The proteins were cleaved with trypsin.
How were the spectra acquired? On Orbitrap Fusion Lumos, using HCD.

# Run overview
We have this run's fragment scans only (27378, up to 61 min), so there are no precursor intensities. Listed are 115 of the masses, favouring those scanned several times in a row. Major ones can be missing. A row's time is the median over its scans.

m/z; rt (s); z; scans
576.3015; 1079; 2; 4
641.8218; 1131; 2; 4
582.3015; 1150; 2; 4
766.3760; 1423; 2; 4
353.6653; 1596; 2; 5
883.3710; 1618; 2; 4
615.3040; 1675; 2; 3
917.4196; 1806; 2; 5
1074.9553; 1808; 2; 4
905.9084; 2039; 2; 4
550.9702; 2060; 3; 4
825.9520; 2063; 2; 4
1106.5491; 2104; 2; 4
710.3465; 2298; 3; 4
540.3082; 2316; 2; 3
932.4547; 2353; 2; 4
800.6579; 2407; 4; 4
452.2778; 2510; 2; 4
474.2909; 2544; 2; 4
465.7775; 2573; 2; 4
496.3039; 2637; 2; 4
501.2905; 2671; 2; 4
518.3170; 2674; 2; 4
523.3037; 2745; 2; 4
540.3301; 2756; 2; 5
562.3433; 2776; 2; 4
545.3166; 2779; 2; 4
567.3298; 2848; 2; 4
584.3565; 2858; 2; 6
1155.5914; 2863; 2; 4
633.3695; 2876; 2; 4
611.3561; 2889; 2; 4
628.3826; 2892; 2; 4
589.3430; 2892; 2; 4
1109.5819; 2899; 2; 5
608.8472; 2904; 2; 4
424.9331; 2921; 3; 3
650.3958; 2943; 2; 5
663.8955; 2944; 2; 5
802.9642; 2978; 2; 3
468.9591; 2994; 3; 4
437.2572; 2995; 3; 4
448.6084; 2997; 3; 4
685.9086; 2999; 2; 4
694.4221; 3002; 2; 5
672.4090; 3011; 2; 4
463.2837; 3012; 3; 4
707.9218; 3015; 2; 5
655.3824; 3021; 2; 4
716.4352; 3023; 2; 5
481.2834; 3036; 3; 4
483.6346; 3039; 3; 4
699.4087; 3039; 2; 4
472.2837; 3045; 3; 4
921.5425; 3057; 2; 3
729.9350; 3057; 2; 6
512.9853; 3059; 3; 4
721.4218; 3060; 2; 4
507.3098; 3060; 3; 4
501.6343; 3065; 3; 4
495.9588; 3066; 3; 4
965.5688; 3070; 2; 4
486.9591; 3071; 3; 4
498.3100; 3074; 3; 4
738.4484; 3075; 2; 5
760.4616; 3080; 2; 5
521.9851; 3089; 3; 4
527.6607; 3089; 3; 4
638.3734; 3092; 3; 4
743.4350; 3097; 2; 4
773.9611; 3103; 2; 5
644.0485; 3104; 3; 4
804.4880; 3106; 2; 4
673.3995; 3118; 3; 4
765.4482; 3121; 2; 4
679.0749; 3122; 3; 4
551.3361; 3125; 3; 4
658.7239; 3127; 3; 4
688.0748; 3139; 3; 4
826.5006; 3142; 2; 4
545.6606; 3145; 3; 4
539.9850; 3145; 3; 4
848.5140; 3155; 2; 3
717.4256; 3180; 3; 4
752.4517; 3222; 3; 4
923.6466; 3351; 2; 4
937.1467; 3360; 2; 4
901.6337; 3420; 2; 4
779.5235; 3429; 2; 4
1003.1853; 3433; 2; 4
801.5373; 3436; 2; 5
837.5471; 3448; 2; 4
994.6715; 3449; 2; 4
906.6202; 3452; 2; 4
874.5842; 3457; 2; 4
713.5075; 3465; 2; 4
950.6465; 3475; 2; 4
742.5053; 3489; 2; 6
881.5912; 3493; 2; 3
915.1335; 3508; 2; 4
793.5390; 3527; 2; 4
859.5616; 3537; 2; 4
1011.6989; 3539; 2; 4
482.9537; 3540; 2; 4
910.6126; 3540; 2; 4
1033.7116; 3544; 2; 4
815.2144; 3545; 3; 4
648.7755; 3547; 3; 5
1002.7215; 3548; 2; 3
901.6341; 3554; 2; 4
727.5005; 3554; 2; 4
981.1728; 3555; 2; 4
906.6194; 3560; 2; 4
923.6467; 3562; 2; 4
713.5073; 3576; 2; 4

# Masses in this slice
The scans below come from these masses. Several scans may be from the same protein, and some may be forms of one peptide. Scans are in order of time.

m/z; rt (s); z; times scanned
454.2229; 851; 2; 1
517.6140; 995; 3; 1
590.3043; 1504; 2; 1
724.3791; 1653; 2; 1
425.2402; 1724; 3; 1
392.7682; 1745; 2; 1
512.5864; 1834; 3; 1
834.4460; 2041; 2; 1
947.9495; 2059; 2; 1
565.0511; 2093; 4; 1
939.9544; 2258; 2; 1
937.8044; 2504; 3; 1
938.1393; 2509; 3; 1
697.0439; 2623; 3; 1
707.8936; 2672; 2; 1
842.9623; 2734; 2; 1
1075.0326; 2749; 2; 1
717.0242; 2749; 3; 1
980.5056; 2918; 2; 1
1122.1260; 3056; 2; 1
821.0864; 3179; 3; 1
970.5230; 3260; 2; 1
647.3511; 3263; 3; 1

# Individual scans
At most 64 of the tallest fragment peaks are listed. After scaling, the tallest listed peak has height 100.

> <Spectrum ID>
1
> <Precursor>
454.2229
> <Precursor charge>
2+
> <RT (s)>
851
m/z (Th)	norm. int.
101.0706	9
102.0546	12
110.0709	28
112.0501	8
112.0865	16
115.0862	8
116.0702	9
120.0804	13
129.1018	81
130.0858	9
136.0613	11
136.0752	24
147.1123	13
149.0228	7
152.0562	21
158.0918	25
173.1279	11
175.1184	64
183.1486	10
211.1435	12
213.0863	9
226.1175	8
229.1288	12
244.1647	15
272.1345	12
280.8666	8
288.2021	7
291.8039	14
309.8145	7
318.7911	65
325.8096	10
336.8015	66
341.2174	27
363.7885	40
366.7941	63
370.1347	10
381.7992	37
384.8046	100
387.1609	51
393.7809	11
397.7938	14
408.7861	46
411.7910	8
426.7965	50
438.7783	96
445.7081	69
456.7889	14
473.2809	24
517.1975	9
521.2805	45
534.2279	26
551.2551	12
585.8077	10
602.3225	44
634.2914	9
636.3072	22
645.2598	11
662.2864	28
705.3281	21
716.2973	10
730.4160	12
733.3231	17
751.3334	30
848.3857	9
Fragment ions: y1 at 175.1184 | y4 at 521.2805 | y5 at 636.3072 | y6 at 751.3334 | b2 at 272.1345 | b3 at 387.1609 | b4 at 534.2279 | b5 at 662.2864 | b6 at 733.3231 | y1-NH3 at 158.0918 | y2-NH3 at 229.1288 | b3-NH3 at 370.1347 | b4-NH3 at 517.1975 | b5-NH3 at 645.2598 | b6-NH3 at 716.2973 | a5 at 634.2914 | a6 at 705.3281 | precursor-NH3^2+ at 445.7081 | immonium Q at 101.0706 | immonium R-NH3 at 112.0865 | immonium F at 120.0804
Sequences that fit:
- RDDFQAR (confidence 99%)

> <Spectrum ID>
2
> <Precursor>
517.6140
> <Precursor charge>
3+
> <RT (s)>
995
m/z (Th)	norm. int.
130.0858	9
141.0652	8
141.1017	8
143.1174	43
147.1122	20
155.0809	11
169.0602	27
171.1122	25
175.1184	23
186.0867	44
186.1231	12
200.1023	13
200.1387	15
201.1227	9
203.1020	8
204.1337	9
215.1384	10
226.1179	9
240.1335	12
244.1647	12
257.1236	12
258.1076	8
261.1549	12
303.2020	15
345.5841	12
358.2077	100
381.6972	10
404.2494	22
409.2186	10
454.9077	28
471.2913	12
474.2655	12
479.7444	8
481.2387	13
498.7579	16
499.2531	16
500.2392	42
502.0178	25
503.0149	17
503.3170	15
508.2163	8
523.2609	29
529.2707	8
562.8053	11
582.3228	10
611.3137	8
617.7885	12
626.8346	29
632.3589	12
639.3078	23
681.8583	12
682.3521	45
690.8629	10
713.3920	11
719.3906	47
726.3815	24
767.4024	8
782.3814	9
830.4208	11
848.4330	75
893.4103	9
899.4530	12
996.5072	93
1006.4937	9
Fragment ions: y1 at 147.1122 | y2 at 204.1337 | y3 at 261.1549 | y4 at 358.2077 | y5 at 471.2913 | y8 at 713.3920 | y10 at 899.4530 | y11 at 996.5072 | y11^2+ at 498.7579 | y12^2+ at 562.8053 | y14^2+ at 626.8346 | y15^2+ at 690.8629 | y16^2+ at 726.3815 | b2 at 171.1122 | y1-NH3 at 130.0858 | y2-H2O at 186.1231 | y6-NH3 at 582.3228 | y15-H2O^2+ at 681.8583 | y15-NH3^2+ at 682.3521 | b5-H2O at 409.2186 | a2 at 143.1174 | internal PG at 155.0809 | internal QG at 186.0867 | internal AQ at 200.1023 | internal AK at 200.1387 | internal AQG at 257.1236
Sequences that fit:
- VAQGAKPGEGGQLPGGK (confidence 99%)

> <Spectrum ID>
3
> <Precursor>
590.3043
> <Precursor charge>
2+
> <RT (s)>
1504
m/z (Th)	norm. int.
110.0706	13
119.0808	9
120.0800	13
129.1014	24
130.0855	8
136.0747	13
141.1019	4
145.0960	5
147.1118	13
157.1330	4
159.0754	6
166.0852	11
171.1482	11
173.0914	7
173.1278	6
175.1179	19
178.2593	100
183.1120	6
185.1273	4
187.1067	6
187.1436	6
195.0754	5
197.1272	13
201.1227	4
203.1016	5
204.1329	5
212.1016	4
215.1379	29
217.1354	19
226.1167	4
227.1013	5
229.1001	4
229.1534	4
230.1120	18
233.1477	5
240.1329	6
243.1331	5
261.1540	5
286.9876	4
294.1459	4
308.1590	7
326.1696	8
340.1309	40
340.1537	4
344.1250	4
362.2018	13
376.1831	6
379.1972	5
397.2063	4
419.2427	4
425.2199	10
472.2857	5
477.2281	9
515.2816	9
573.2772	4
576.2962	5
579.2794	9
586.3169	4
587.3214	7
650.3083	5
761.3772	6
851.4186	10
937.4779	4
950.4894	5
Fragment ions: y1 at 147.1118 | y2 at 204.1329 | y3 at 261.1540 | y4 at 362.2018 | y5 at 477.2281 | y6 at 576.2962 | y8 at 851.4186 | y9 at 950.4894 | b2 at 230.1120 | y1-H2O at 129.1014 | y1-NH3 at 130.0855 | y2-NH3 at 187.1067 | b2-H2O at 212.1016 | immonium F at 120.0800
Sequences that fit:
- TQVFQVDTGGK (confidence 99%)

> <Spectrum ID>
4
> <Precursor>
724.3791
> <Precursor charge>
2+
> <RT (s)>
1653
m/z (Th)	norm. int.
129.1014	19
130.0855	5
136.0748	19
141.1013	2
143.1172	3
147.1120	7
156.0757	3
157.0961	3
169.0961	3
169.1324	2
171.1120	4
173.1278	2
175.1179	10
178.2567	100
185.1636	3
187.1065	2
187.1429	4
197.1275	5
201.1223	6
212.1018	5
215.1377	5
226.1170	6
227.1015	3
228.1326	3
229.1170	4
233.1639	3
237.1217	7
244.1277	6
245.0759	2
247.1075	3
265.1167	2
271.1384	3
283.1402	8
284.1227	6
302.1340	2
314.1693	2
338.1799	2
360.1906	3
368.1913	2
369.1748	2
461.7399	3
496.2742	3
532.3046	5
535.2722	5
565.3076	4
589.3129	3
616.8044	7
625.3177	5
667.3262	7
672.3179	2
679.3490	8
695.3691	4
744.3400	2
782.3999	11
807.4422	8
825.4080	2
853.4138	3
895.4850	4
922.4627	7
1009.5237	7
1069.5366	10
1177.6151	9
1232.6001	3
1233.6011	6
Fragment ions: y1 at 147.1120 | y5 at 532.3046 | y6 at 695.3691 | y7 at 782.3999 | y8 at 895.4850 | y9 at 1009.5237 | y11 at 1177.6151 | y11^2+ at 589.3129 | b2 at 157.0961 | b3 at 271.1384 | b4 at 368.1913 | y1-NH3 at 130.0855 | a2 at 129.1014 | internal NPA at 283.1402 | immonium Y at 136.0748
Sequences that fit:
- GVNPANISYGNTIK (confidence 99%)

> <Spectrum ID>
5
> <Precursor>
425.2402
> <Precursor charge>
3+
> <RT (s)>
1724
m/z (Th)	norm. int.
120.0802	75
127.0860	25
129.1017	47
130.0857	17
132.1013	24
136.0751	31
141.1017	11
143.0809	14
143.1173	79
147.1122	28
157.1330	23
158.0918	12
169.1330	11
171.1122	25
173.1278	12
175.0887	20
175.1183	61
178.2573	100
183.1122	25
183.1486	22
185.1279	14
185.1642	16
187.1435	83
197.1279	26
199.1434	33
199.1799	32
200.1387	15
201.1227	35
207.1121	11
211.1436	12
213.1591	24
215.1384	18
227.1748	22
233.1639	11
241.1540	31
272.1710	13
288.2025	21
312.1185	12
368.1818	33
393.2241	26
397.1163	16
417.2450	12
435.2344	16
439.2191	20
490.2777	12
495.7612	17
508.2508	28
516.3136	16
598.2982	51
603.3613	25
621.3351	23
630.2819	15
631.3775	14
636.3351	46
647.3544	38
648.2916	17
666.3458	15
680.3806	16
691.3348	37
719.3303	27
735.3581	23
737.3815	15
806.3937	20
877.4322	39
Fragment ions: y1 at 175.1183 | y2 at 272.1710 | y3 at 435.2344 | y4 at 598.2982 | y5 at 735.3581 | y5^2+ at 368.1818 | y6 at 806.3937 | y7 at 877.4322 | y7^2+ at 439.2191 | y8^2+ at 495.7612 | b2 at 171.1122 | y1-NH3 at 158.0918 | a2 at 143.1173 | internal LAAH at 393.2241 | immonium Y at 136.0751
Sequences that fit:
- AVLLAAHYYPR (confidence 99%)

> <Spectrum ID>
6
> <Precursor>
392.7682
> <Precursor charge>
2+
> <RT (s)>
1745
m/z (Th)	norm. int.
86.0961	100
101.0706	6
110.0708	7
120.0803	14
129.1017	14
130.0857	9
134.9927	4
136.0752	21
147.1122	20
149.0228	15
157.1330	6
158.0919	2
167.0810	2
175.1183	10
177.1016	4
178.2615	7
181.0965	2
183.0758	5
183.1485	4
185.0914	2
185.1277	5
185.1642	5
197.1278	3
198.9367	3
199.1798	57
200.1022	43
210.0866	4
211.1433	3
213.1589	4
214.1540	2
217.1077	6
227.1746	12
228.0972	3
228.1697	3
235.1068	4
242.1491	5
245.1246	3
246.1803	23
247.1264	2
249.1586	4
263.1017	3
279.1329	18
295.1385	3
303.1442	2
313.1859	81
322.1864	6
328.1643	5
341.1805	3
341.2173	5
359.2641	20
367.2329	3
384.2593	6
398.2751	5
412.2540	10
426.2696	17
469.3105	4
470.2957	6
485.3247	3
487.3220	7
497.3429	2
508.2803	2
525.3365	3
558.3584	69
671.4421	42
Fragment ions: y1 at 147.1122 | y2 at 246.1803 | y3 at 359.2641 | y4 at 487.3220 | y5 at 558.3584 | y6 at 671.4421 | b2 at 227.1746 | b4 at 426.2696 | y1-H2O at 129.1017 | y1-NH3 at 130.0857 | y2-H2O at 228.1697 | y4-H2O at 469.3105 | y4-NH3 at 470.2957 | a2 at 199.1798 | a4 at 398.2751 | internal LA-CO at 157.1330 | internal LA at 185.1277 | internal LV-CO at 185.1642 | internal AQ at 200.1022 | internal LV at 213.1589 | internal QL-CO at 214.1540 | internal QL at 242.1491 | internal LAQ at 313.1859 | internal QLV at 341.2173 | internal AQLV at 412.2540 | immonium L/I at 86.0961 | immonium Q at 101.0706
Sequences that fit:
- ILAQLVK (confidence 99%)

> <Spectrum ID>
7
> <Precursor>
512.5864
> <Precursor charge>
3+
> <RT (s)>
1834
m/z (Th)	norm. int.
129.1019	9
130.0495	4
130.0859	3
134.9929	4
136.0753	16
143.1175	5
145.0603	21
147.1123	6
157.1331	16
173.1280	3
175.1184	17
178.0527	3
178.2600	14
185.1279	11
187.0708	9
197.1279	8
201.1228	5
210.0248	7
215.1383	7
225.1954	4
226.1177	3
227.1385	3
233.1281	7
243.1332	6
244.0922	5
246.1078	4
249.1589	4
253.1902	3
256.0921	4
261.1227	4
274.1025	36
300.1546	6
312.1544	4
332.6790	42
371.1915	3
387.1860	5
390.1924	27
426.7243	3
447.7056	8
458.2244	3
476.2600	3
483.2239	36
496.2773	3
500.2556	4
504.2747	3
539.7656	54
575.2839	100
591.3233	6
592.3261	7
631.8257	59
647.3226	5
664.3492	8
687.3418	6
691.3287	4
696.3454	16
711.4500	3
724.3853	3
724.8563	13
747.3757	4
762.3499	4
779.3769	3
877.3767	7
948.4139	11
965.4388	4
Fragment ions: y1 at 175.1184 | y5 at 664.3492 | y5^2+ at 332.6790 | y6 at 779.3769 | y6^2+ at 390.1924 | y7^2+ at 447.7056 | y8 at 965.4388 | y8^2+ at 483.2239 | y9^2+ at 539.7656 | y10^2+ at 575.2839 | y11^2+ at 631.8257 | y12^2+ at 696.3454 | y13^2+ at 724.8563 | b2 at 145.0603 | b3 at 274.1025 | b4 at 387.1860 | b5 at 458.2244 | y4-NH3 at 500.2556 | y5-NH3 at 647.3226 | y6-NH3 at 762.3499 | y7-NH3 at 877.3767 | y8-NH3 at 948.4139 | y12-H2O^2+ at 687.3418 | b3-H2O at 256.0921 | a3 at 246.1078 | internal LA-CO at 157.1331 | internal LA at 185.1279 | internal GE at 187.0708 | internal EL-CO at 215.1383 | internal EL at 243.1332 | internal GEL at 300.1546 | internal GELA at 371.1915
Sequences that fit:
- SGELAIADDFGRER (confidence 99%)

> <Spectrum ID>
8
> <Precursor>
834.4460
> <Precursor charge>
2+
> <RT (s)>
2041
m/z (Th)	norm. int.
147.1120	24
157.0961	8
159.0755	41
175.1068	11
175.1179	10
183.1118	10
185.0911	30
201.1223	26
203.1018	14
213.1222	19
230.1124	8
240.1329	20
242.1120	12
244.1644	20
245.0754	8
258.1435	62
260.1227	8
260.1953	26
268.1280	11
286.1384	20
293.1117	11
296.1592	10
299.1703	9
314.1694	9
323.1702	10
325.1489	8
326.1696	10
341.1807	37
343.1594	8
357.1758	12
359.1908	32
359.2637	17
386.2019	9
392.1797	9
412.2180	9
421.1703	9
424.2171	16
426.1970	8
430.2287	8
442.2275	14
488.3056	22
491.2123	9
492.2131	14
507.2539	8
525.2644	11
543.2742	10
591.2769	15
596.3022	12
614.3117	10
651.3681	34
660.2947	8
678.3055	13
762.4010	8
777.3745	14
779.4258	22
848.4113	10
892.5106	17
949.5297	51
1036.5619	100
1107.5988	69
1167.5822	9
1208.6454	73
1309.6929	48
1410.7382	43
Fragment ions: y1 at 147.1120 | y2 at 260.1953 | y3 at 359.2637 | y4 at 488.3056 | y5 at 651.3681 | y6 at 779.4258 | y7 at 892.5106 | y8 at 949.5297 | y9 at 1036.5619 | y10 at 1107.5988 | y11 at 1208.6454 | y12 at 1309.6929 | y13 at 1410.7382 | b2 at 159.0755 | b3 at 258.1435 | b4 at 359.1908 | y6-NH3 at 762.4010 | b3-H2O at 240.1329 | b4-H2O at 341.1807 | b5-H2O at 442.2275 | b6-H2O at 543.2742 | b7-H2O at 614.3117 | internal GV at 157.0961 | internal TT-CO at 175.1068 | internal VT-H2O at 183.1118 | internal TT-H2O at 185.0911 | internal VT at 201.1223 | internal TT at 203.1018 | internal TAS-H2O at 242.1120 | internal TAS at 260.1227 | internal YE at 293.1117 | internal GLQ at 299.1703 | internal SGLQ at 386.2019 | internal YEV at 392.1797 | internal QYE at 421.1703
Sequences that fit:
- TGVTTTASGLQYEVLK (confidence 99%)

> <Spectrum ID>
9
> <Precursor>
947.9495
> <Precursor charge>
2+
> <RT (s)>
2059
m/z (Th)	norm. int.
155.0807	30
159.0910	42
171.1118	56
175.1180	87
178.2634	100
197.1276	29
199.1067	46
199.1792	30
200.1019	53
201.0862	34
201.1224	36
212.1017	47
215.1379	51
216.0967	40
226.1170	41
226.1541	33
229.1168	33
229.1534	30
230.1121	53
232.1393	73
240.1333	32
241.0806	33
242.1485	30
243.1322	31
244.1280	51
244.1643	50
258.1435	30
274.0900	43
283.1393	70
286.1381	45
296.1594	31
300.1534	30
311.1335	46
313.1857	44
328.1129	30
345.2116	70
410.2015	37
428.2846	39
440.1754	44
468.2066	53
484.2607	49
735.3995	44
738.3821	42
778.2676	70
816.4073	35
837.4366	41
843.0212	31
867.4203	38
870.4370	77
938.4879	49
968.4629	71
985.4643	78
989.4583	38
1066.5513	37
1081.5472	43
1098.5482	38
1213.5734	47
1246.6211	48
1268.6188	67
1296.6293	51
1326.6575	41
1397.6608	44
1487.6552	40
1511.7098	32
Fragment ions: y1 at 175.1180 | y2 at 232.1393 | y7 at 837.4366 | y8 at 938.4879 | y9 at 1066.5513 | y10 at 1268.6188 | y11 at 1397.6608 | y12 at 1511.7098 | b2 at 199.1067 | a2 at 171.1118 | immonium W at 159.0910
Sequences that fit:
- TPNANEW(ox)QTYTLIDGR (confidence 90%)

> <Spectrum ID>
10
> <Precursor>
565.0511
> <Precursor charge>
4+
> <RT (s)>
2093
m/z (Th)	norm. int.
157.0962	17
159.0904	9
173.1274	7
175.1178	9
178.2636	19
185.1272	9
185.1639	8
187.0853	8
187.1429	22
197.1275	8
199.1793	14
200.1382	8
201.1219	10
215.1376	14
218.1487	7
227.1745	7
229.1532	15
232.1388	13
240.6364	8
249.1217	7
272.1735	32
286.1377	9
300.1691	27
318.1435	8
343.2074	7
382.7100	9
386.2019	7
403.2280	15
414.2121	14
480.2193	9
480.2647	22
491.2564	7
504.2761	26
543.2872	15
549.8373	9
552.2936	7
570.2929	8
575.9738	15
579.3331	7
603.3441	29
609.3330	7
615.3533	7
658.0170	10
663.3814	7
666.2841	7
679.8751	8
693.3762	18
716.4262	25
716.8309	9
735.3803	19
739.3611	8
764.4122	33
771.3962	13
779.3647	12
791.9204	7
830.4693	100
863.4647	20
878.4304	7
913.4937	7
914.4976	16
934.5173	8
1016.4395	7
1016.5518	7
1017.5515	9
Fragment ions: y1 at 175.1178 | y2 at 272.1735 | y3 at 343.2074 | y4 at 480.2647 | y4^2+ at 240.6364 | y5 at 579.3331 | y6 at 693.3762 | y7 at 764.4122 | y7^2+ at 382.7100 | y9 at 934.5173 | y15^2+ at 771.3962 | y16^3+ at 552.2936 | y17^2+ at 863.4647 | y17^3+ at 575.9738 | y19^3+ at 658.0170 | b2 at 157.0962 | b3 at 286.1377 | b10^2+ at 491.2564
Sequences that fit:
- GVEFVALAHGNDLAVANVHAPR (confidence 99%)

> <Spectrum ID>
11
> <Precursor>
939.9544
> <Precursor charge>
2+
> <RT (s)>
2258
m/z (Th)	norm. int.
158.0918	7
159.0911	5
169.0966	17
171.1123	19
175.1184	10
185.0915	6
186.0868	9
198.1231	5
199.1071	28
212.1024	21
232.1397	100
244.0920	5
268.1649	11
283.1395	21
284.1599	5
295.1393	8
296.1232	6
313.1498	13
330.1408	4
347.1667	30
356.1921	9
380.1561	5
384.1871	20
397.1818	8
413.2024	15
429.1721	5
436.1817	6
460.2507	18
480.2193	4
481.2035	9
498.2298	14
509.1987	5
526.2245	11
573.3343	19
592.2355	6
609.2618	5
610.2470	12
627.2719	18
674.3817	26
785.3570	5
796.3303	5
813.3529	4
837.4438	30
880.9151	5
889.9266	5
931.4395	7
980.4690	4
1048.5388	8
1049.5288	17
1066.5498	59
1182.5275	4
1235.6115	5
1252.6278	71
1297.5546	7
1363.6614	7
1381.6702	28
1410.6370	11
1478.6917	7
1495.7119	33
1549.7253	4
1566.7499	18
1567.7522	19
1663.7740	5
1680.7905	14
Relative to scan 9, this peptide measures about 15.99 Da lighter. Recurring here: scan 9's b2, y1, y2, y7 and y9. Moved by the same mass: that scan's y10 to 1252.6278, y11 to 1381.6702, y12 to 1495.7119.
Fragment ions: y1 at 175.1184 | y2 at 232.1397 | y3 at 347.1667 | y4 at 460.2507 | y5 at 573.3343 | y6 at 674.3817 | y7 at 837.4438 | y9 at 1066.5498 | y10 at 1252.6278 | y11 at 1381.6702 | y12 at 1495.7119 | y13 at 1566.7499 | y14 at 1680.7905 | b2 at 199.1071 | b3 at 313.1498 | b4 at 384.1871 | b5 at 498.2298 | b6 at 627.2719 | b7 at 813.3529 | y1-NH3 at 158.0918 | y3-NH3 at 330.1408 | y9-H2O at 1048.5388 | y9-NH3 at 1049.5288 | y10-NH3 at 1235.6115 | y11-H2O at 1363.6614 | y12-NH3 at 1478.6917 | y13-NH3 at 1549.7253 | y14-NH3 at 1663.7740 | y15-NH3^2+ at 880.9151 | b3-H2O at 295.1393 | b3-NH3 at 296.1232 | b5-H2O at 480.2193 | b5-NH3 at 481.2035 | b6-H2O at 609.2618 | b6-NH3 at 610.2470 | b7-NH3 at 796.3303 | a2 at 171.1123 | a4 at 356.1921 | a7 at 785.3570 | precursor-NH3^2+ at 931.4395 | internal NA at 186.0868 | internal PN at 212.1024 | internal NE at 244.0920 | internal PNA at 283.1395 | internal PNAN at 397.1818 | internal NANE at 429.1721 | internal PNANE at 526.2245 | immonium W at 159.0911 | y13 iso1 at 1567.7522
Sequences that fit:
- TPNANEWQTYTLIDGR (confidence 99%)

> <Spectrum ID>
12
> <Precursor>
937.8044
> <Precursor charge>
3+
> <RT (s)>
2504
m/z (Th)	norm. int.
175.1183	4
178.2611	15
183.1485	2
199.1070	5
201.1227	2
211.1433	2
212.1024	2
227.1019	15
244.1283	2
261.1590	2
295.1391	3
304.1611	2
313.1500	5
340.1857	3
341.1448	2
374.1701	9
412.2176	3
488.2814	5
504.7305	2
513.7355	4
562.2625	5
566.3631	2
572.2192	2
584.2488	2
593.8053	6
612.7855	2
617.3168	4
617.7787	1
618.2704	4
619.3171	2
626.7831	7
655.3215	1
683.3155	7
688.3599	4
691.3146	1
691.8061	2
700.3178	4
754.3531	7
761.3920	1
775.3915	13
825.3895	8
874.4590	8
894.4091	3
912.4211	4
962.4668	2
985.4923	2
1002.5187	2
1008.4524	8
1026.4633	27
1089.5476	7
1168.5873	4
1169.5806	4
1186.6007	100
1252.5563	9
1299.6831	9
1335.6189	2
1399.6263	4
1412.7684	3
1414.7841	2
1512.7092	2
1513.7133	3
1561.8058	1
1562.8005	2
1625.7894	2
Fragment ions: y1 at 175.1183 | y2 at 304.1611 | y4 at 488.2814 | y5 at 617.3168 | y6 at 688.3599 | y7 at 775.3915 | y8 at 874.4590 | y9 at 1002.5187 | y10 at 1089.5476 | y11 at 1186.6007 | y11^2+ at 593.8053 | y12 at 1299.6831 | y13 at 1412.7684 | b5 at 584.2488 | b6 at 683.3155 | b7 at 754.3531 | b8 at 825.3895 | b9 at 912.4211 | b10 at 1026.4633 | b10^2+ at 513.7355 | b11^2+ at 562.2625 | b12 at 1252.5563 | b12^2+ at 626.7831 | b13 at 1399.6263 | b13^2+ at 700.3178 | b14 at 1512.7092 | b15 at 1625.7894 | y9-NH3 at 985.4923 | y11-H2O at 1168.5873 | y11-NH3 at 1169.5806 | b6-CH4SO at 619.3171 | b8-CH4SO at 761.3920 | b9-H2O at 894.4091 | b10-CH4SO at 962.4668 | b10-H2O at 1008.4524 | b10-H2O^2+ at 504.7305 | b12-H2O^2+ at 617.7787 | b12-NH3^2+ at 618.2704 | b13-CH4SO at 1335.6189 | b13-H2O^2+ at 691.3146 | b13-NH3^2+ at 691.8061 | a2 at 201.1227 | a6 at 655.3215 | internal LP-CO at 183.1485 | internal PE-CO at 199.1070 | internal LP at 211.1433 | internal NP at 212.1024 | internal PE at 227.1019 | internal FL at 261.1590 | internal PSQ-H2O at 295.1391 | internal PSQ at 313.1500 | internal NPE at 341.1448 | internal PEF at 374.1701 | internal PSQV at 412.2176 | b14 iso1 at 1513.7133
Sequences that fit:
- DIAM(ox)HVAASNPEFLLPSQVSAEAIER (confidence 99%)

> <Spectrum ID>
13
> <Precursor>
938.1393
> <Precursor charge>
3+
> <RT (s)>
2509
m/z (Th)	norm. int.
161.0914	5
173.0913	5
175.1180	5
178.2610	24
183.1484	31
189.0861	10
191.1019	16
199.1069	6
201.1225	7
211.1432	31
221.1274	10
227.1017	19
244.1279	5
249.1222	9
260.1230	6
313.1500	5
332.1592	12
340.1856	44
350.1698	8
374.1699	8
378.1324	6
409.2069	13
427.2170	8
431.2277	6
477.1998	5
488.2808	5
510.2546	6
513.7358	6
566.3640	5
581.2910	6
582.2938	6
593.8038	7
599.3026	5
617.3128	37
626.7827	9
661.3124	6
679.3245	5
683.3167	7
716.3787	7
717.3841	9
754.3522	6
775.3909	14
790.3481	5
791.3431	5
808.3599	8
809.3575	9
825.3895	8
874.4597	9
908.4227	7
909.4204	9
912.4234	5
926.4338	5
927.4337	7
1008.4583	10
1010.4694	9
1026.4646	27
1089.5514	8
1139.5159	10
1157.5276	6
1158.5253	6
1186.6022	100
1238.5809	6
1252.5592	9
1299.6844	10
Fragment ions: y1 at 175.1180 | y4 at 488.2808 | y7 at 775.3909 | y8 at 874.4597 | y10 at 1089.5514 | y11 at 1186.6022 | y11^2+ at 593.8038 | y12 at 1299.6844 | b6 at 683.3167 | b7 at 754.3522 | b8 at 825.3895 | b9 at 912.4234 | b10 at 1026.4646 | b10^2+ at 513.7358 | b12 at 1252.5592 | b12^2+ at 626.7827 | b10-H2O at 1008.4583 | a2 at 201.1225 | internal PSQ at 313.1500 | internal PEF at 374.1699
Sequences that fit:
- DIAM(ox)HVAASNPEFLLPSQVSAEAIER as its M+1 isotope (confidence 98%)

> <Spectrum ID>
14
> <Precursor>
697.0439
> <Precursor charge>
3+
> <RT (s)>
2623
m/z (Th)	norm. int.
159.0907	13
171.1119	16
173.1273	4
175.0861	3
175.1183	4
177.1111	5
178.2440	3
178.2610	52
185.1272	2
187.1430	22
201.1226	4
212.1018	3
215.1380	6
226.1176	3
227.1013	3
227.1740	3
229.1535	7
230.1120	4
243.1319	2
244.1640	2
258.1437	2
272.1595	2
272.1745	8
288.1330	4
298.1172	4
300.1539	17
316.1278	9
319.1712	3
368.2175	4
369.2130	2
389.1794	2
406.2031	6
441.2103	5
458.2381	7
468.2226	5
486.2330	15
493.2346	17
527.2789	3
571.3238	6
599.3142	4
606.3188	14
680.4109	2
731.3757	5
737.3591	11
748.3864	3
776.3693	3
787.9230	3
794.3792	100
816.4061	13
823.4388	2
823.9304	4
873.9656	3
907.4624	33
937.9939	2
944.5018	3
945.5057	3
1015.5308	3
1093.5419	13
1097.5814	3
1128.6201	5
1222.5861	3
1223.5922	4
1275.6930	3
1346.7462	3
Fragment ions: no assignments
Sequences that fit: no confident match

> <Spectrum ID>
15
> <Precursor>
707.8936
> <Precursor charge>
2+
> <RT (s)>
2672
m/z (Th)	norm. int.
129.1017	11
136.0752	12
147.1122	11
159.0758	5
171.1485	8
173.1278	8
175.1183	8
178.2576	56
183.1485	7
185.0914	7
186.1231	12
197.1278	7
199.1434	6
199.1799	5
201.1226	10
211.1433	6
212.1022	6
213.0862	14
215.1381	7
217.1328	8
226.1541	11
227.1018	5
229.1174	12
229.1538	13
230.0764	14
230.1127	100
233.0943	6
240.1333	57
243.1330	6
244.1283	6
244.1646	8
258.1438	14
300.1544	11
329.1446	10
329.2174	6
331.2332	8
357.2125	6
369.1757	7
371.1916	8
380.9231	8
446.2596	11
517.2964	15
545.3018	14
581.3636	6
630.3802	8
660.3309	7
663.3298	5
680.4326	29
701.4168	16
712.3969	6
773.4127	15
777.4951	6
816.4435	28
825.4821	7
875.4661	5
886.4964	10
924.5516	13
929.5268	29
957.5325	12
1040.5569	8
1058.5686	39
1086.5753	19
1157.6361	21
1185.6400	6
Fragment ions: y1 at 147.1122 | y3 at 331.2332 | y4 at 446.2596 | y5 at 517.2964 | y6 at 630.3802 | y7 at 701.4168 | y8 at 816.4435 | y9 at 929.5268 | y10 at 1058.5686 | y11 at 1157.6361 | b2 at 159.0758 | b3 at 258.1438 | b4 at 357.2125 | y1-H2O at 129.1017 | y10-H2O at 1040.5569 | b3-H2O at 240.1333 | a4 at 329.2174 | internal LDA at 300.1544 | internal DALA at 371.1916
Sequences that fit:
- GTVVELDALADAIK (confidence 99%)

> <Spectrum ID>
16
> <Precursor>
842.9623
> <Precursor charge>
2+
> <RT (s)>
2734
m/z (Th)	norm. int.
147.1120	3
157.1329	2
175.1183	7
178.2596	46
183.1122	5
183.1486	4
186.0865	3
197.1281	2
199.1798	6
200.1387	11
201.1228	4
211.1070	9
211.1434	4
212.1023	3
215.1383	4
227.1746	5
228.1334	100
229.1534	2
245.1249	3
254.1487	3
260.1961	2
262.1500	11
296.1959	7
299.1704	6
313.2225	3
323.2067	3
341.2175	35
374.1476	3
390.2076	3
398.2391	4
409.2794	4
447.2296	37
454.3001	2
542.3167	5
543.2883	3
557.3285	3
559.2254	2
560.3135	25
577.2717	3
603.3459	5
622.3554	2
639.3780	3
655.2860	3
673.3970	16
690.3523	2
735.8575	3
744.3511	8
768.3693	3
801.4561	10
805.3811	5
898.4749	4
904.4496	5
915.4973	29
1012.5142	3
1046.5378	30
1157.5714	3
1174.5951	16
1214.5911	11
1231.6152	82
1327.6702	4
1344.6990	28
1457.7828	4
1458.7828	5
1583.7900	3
Fragment ions: y1 at 175.1183 | y2 at 262.1500 | y3 at 390.2076 | y4 at 447.2296 | y5 at 560.3135 | y6 at 673.3970 | y7 at 801.4561 | y8 at 915.4973 | y9 at 1046.5378 | y10 at 1174.5951 | y11 at 1231.6152 | y12 at 1344.6990 | y13 at 1457.7828 | b2 at 228.1334 | b3 at 341.2175 | b4 at 454.3001 | b6 at 639.3780 | b9 at 1012.5142 | y2-NH3 at 245.1249 | y5-NH3 at 543.2883 | y8-NH3 at 898.4749 | y10-NH3 at 1157.5714 | y11-NH3 at 1214.5911 | y12-NH3 at 1327.6702 | b2-NH3 at 211.1070 | b3-H2O at 323.2067 | b6-NH3 at 622.3554 | a2 at 200.1387 | a3 at 313.2225 | internal GQ at 186.0865 | internal IL-CO at 199.1798 | internal IL at 227.1746 | internal LGQ at 299.1704 | internal QMN at 374.1476 | internal NILG at 398.2391 | y13 iso1 at 1458.7828
Sequences that fit:
- LNILGQMNQIIGQSR (confidence 99%)

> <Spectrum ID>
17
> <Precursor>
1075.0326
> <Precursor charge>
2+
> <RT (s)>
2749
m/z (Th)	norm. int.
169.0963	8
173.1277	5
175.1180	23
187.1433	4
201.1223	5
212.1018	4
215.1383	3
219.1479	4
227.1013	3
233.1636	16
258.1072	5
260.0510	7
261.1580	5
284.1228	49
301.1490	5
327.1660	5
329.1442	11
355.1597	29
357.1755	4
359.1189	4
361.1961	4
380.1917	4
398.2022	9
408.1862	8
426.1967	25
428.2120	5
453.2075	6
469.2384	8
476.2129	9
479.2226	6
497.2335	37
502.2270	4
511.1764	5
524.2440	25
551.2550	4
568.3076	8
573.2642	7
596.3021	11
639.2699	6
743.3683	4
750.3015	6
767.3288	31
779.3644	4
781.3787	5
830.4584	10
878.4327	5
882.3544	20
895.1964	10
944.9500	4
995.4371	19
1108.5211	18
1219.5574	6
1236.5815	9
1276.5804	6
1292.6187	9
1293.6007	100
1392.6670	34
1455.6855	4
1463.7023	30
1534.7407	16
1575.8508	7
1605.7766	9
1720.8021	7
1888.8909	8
Fragment ions: y1 at 175.1180 | y3 at 453.2075 | y4 at 524.2440 | y5 at 639.2699 | y6 at 767.3288 | y7 at 882.3544 | y8 at 995.4371 | y9 at 1108.5211 | y10 at 1236.5815 | y11 at 1293.6007 | y12 at 1392.6670 | y13 at 1463.7023 | y14 at 1534.7407 | y15 at 1605.7766 | y16 at 1720.8021 | y18 at 1888.8909 | y18^2+ at 944.9500 | b2 at 261.1580 | y6-NH3 at 750.3015 | y10-NH3 at 1219.5574 | y11-NH3 at 1276.5804 | a2 at 233.1636 | internal PA at 169.0963 | internal ADA at 258.1072 | internal PAD at 284.1228 | internal ADAA at 329.1442 | internal PADA at 355.1597 | internal LDQ at 357.1755 | internal DQD at 359.1189 | internal PADAA at 426.1967 | internal PADAAA at 497.2335
Sequences that fit:
- FIPADAAAVGQLLDQDAYDR (confidence 99%)

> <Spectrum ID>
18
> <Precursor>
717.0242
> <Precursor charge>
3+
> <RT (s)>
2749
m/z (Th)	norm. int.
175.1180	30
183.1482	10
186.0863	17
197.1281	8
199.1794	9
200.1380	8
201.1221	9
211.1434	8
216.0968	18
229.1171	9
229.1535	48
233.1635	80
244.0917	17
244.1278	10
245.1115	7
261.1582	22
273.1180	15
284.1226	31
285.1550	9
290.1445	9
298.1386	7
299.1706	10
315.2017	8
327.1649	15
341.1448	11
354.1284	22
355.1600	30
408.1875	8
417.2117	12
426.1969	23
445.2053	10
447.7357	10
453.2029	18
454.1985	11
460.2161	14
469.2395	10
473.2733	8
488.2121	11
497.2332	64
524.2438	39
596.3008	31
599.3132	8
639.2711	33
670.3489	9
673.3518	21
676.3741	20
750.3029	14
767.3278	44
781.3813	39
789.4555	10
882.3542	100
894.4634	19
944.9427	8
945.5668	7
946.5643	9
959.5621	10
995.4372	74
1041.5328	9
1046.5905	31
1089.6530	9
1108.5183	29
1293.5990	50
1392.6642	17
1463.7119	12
Same neutral mass as scan 17, at another charge and at about the same time. Shared peaks include that scan's y6, y7, y8, y9, y11, y12, y13 and y18^2+.
Fragment ions: y1 at 175.1180 | y2 at 290.1445 | y3 at 453.2029 | y4 at 524.2438 | y5 at 639.2711 | y6 at 767.3278 | y7 at 882.3542 | y8 at 995.4372 | y9 at 1108.5183 | y11 at 1293.5990 | y12 at 1392.6642 | y13 at 1463.7119 | y18^2+ at 944.9427 | b2 at 261.1582 | b11 at 1041.5328 | y2-NH3 at 273.1180 | y6-NH3 at 750.3029 | a2 at 233.1635 | internal IP-CO at 183.1482 | internal GQ at 186.0863 | internal LD-CO at 201.1221 | internal IP at 211.1434 | internal DQ-CO at 216.0968 | internal LD at 229.1171 | internal DQ at 244.0917 | internal PAD at 284.1226 | internal VGQ at 285.1550 | internal GQL at 299.1706 | internal PADA at 355.1600 | internal PADAA at 426.1969 | internal PADAAA at 497.2332
Sequences that fit:
- FIPADAAAVGQLLDQDAYDR (confidence 99%)

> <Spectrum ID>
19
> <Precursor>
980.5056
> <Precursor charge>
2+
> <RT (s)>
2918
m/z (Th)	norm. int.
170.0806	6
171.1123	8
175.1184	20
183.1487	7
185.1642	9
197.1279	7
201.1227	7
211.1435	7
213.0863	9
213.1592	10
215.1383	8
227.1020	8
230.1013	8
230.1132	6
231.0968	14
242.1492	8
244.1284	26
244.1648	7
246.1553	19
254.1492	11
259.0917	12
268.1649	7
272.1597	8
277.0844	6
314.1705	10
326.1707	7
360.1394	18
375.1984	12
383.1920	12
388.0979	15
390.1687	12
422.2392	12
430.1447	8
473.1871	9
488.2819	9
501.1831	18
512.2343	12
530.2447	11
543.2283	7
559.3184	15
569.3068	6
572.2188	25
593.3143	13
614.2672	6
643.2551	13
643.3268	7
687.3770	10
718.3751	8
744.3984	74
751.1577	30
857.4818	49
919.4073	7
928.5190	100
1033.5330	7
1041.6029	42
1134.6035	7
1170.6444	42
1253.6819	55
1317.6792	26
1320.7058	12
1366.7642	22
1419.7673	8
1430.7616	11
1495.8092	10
Fragment ions: y1 at 175.1184 | y2 at 246.1553 | y3 at 375.1984 | y4 at 488.2819 | y5 at 559.3184 | y6 at 687.3770 | y7 at 744.3984 | y8 at 857.4818 | y9 at 928.5190 | y10 at 1041.6029 | y11 at 1170.6444 | y12 at 1317.6792 | y13 at 1430.7616 | b2 at 171.1123 | b3 at 272.1597 | b5 at 530.2447 | b6 at 643.3268 | b8 at 919.4073 | y12-CH4SO at 1253.6819 | y13-CH4SO at 1366.7642 | y14-CH4SO at 1495.8092 | b3-H2O at 254.1492 | b4-H2O at 383.1920 | b5-H2O at 512.2343 | a3 at 244.1648 | internal IT-H2O at 197.1279 | internal TE-H2O at 213.0863 | internal IT at 215.1383 | internal TE at 231.0968 | internal ALG at 242.1492 | internal EE at 259.0917 | internal M(ox)E at 277.0844 | internal EIA at 314.1705 | internal TEE at 360.1394 | internal EIM(ox) at 390.1687
Sequences that fit:
- GITEEIM(ox)EIALGQALEAR (confidence 99%)

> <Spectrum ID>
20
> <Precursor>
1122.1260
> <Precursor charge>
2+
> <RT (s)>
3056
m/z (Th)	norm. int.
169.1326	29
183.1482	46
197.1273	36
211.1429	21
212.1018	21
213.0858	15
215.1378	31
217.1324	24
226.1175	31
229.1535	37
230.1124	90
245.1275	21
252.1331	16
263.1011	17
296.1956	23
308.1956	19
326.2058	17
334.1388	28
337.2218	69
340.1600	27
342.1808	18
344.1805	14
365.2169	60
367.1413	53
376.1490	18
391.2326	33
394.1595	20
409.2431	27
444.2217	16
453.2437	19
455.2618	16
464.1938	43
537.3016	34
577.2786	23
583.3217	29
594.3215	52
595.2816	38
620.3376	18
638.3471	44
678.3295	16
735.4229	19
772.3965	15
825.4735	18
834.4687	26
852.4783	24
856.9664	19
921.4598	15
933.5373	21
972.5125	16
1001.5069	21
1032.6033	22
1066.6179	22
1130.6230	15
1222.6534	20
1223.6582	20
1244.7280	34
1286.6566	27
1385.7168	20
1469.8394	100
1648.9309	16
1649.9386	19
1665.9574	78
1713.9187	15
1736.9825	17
Fragment ions: y11 at 1244.7280 | y14 at 1469.8394 | y14^2+ at 735.4229 | y16 at 1665.9574 | y17 at 1736.9825 | b3 at 394.1595 | y16-NH3 at 1648.9309 | b3-H2O at 376.1490 | y16-NH3 iso1 at 1649.9386
Sequences that fit:
- YTEIAPVPGAPSYVLGIINLR (confidence 90%)

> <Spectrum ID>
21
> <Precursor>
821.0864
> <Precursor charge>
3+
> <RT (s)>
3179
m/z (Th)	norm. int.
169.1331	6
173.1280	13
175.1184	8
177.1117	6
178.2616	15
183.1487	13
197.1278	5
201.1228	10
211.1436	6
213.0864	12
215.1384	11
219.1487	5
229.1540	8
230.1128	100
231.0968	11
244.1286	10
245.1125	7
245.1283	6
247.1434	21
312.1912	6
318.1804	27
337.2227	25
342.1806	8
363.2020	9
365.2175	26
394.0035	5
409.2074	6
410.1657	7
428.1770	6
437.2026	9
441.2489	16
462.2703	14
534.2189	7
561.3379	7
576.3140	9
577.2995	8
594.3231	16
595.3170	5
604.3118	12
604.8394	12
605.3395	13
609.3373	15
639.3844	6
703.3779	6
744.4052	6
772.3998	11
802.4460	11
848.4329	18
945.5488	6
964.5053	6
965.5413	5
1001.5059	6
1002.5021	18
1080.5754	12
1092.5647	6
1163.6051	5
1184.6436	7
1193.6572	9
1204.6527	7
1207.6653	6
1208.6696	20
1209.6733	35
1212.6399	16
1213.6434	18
Fragment ions: y1 at 175.1184 | y8 at 964.5053 | y9 at 1092.5647 | y10 at 1163.6051
Sequences that fit:
- QDIGEVLIDSVEAQDEALTFIR (confidence 60%)

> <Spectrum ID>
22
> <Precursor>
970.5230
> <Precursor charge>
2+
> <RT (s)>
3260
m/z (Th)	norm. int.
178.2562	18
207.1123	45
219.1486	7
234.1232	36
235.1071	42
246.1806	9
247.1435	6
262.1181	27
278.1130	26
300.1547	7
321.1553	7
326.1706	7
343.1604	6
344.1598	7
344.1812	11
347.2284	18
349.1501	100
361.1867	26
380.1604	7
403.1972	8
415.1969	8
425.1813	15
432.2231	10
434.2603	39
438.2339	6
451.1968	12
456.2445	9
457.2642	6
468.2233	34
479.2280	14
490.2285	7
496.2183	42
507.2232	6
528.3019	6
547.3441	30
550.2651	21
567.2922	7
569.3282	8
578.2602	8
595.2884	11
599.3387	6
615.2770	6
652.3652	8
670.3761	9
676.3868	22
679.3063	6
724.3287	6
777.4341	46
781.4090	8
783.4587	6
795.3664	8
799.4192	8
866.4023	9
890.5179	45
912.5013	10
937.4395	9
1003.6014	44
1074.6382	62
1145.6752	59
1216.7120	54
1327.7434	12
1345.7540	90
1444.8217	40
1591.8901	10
Fragment ions: y2 at 246.1806 | y3 at 347.2284 | y4 at 434.2603 | y5 at 547.3441 | y6 at 676.3868 | y7 at 777.4341 | y8 at 890.5179 | y9 at 1003.6014 | y10 at 1074.6382 | y11 at 1145.6752 | y12 at 1216.7120 | y13 at 1345.7540 | y14 at 1444.8217 | y15 at 1591.8901 | b2 at 235.1071 | b3 at 349.1501 | b4 at 496.2183 | b5 at 595.2884 | b6 at 724.3287 | b7 at 795.3664 | b8 at 866.4023 | b9 at 937.4395 | y13-H2O at 1327.7434 | b5-NH3 at 578.2602 | a2 at 207.1123 | a3 at 321.1553 | a4 at 468.2233 | a5 at 567.2922 | internal FV-CO at 219.1486 | internal NF-CO at 234.1232 | internal FV at 247.1435 | internal NF at 262.1181 | internal YN at 278.1130 | internal VEA at 300.1547 | internal LTE-H2O at 326.1706 | internal EAAA at 343.1604 | internal LTE at 344.1812 | internal NFV at 361.1867 | internal YNF at 425.1813 | internal LLTE at 457.2642 | internal NFVE at 490.2285
Sequences that fit:
- AYNFVEAAALLTELSTVK (confidence 99%)

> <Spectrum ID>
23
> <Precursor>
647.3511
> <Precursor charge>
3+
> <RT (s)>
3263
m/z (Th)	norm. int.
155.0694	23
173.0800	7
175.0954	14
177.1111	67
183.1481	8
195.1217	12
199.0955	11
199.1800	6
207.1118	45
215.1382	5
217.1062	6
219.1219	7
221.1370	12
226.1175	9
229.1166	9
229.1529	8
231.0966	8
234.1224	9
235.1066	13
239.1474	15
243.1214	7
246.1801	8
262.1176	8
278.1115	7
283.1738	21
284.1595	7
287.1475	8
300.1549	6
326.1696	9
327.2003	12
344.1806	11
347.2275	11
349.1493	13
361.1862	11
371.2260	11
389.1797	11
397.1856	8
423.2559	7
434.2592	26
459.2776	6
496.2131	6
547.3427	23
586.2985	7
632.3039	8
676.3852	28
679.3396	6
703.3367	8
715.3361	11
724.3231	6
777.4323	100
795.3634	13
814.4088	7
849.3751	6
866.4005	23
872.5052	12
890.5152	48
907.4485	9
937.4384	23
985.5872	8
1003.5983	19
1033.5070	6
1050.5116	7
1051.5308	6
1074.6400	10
Same neutral mass as scan 22, in a different charge state and at about the same time. Shared peaks include scan 22's y3, y4, y5, y6, y7, y8, y9 and y10.
Fragment ions: y2 at 246.1801 | y3 at 347.2275 | y4 at 434.2592 | y5 at 547.3427 | y6 at 676.3852 | y7 at 777.4323 | y8 at 890.5152 | y9 at 1003.5983 | y10 at 1074.6400 | b2 at 235.1066 | b3 at 349.1493 | b4 at 496.2131 | b6 at 724.3231 | b7 at 795.3634 | b8 at 866.4005 | b9 at 937.4384 | b10 at 1050.5116 | y2-NH3 at 229.1529 | y8-H2O at 872.5052 | y9-H2O at 985.5872 | b8-NH3 at 849.3751 | a2 at 207.1118 | internal LT at 215.1382 | internal VE at 229.1166 | internal TE at 231.0966 | internal NF-CO at 234.1224 | internal NF at 262.1176 | internal YN at 278.1115 | internal VEA at 300.1549 | internal LTE-H2O at 326.1696 | internal AAAL at 327.2003 | internal LTE at 344.1806 | internal NFV at 361.1862
Sequences that fit:
- AYNFVEAAALLTELSTVK (confidence 99%)

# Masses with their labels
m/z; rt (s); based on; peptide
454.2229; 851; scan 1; RDDFQAR
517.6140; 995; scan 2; VAQGAKPGEGGQLPGGK
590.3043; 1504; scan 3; TQVFQVDTGGK
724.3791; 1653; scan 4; GVNPANISYGNTIK
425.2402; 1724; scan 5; AVLLAAHYYPR
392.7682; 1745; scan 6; ILAQLVK
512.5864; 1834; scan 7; SGELAIADDFGRER
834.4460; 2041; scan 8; TGVTTTASGLQYEVLK
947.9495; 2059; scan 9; TPNANEW(ox)QTYTLIDGR
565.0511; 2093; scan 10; GVEFVALAHGNDLAVANVHAPR
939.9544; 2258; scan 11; TPNANEWQTYTLIDGR
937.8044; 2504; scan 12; DIAM(ox)HVAASNPEFLLPSQVSAEAIER
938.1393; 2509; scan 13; DIAM(ox)HVAASNPEFLLPSQVSAEAIER as its M+1 isotope
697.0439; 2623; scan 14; unknown
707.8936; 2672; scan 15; GTVVELDALADAIK
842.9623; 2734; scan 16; LNILGQMNQIIGQSR
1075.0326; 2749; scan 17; FIPADAAAVGQLLDQDAYDR
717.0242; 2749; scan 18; FIPADAAAVGQLLDQDAYDR
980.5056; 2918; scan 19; GITEEIM(ox)EIALGQALEAR
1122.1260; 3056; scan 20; YTEIAPVPGAPSYVLGIINLR
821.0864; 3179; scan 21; QDIGEVLIDSVEAQDEALTFIR (uncertain)
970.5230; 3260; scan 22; AYNFVEAAALLTELSTVK
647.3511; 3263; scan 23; AYNFVEAAALLTELSTVK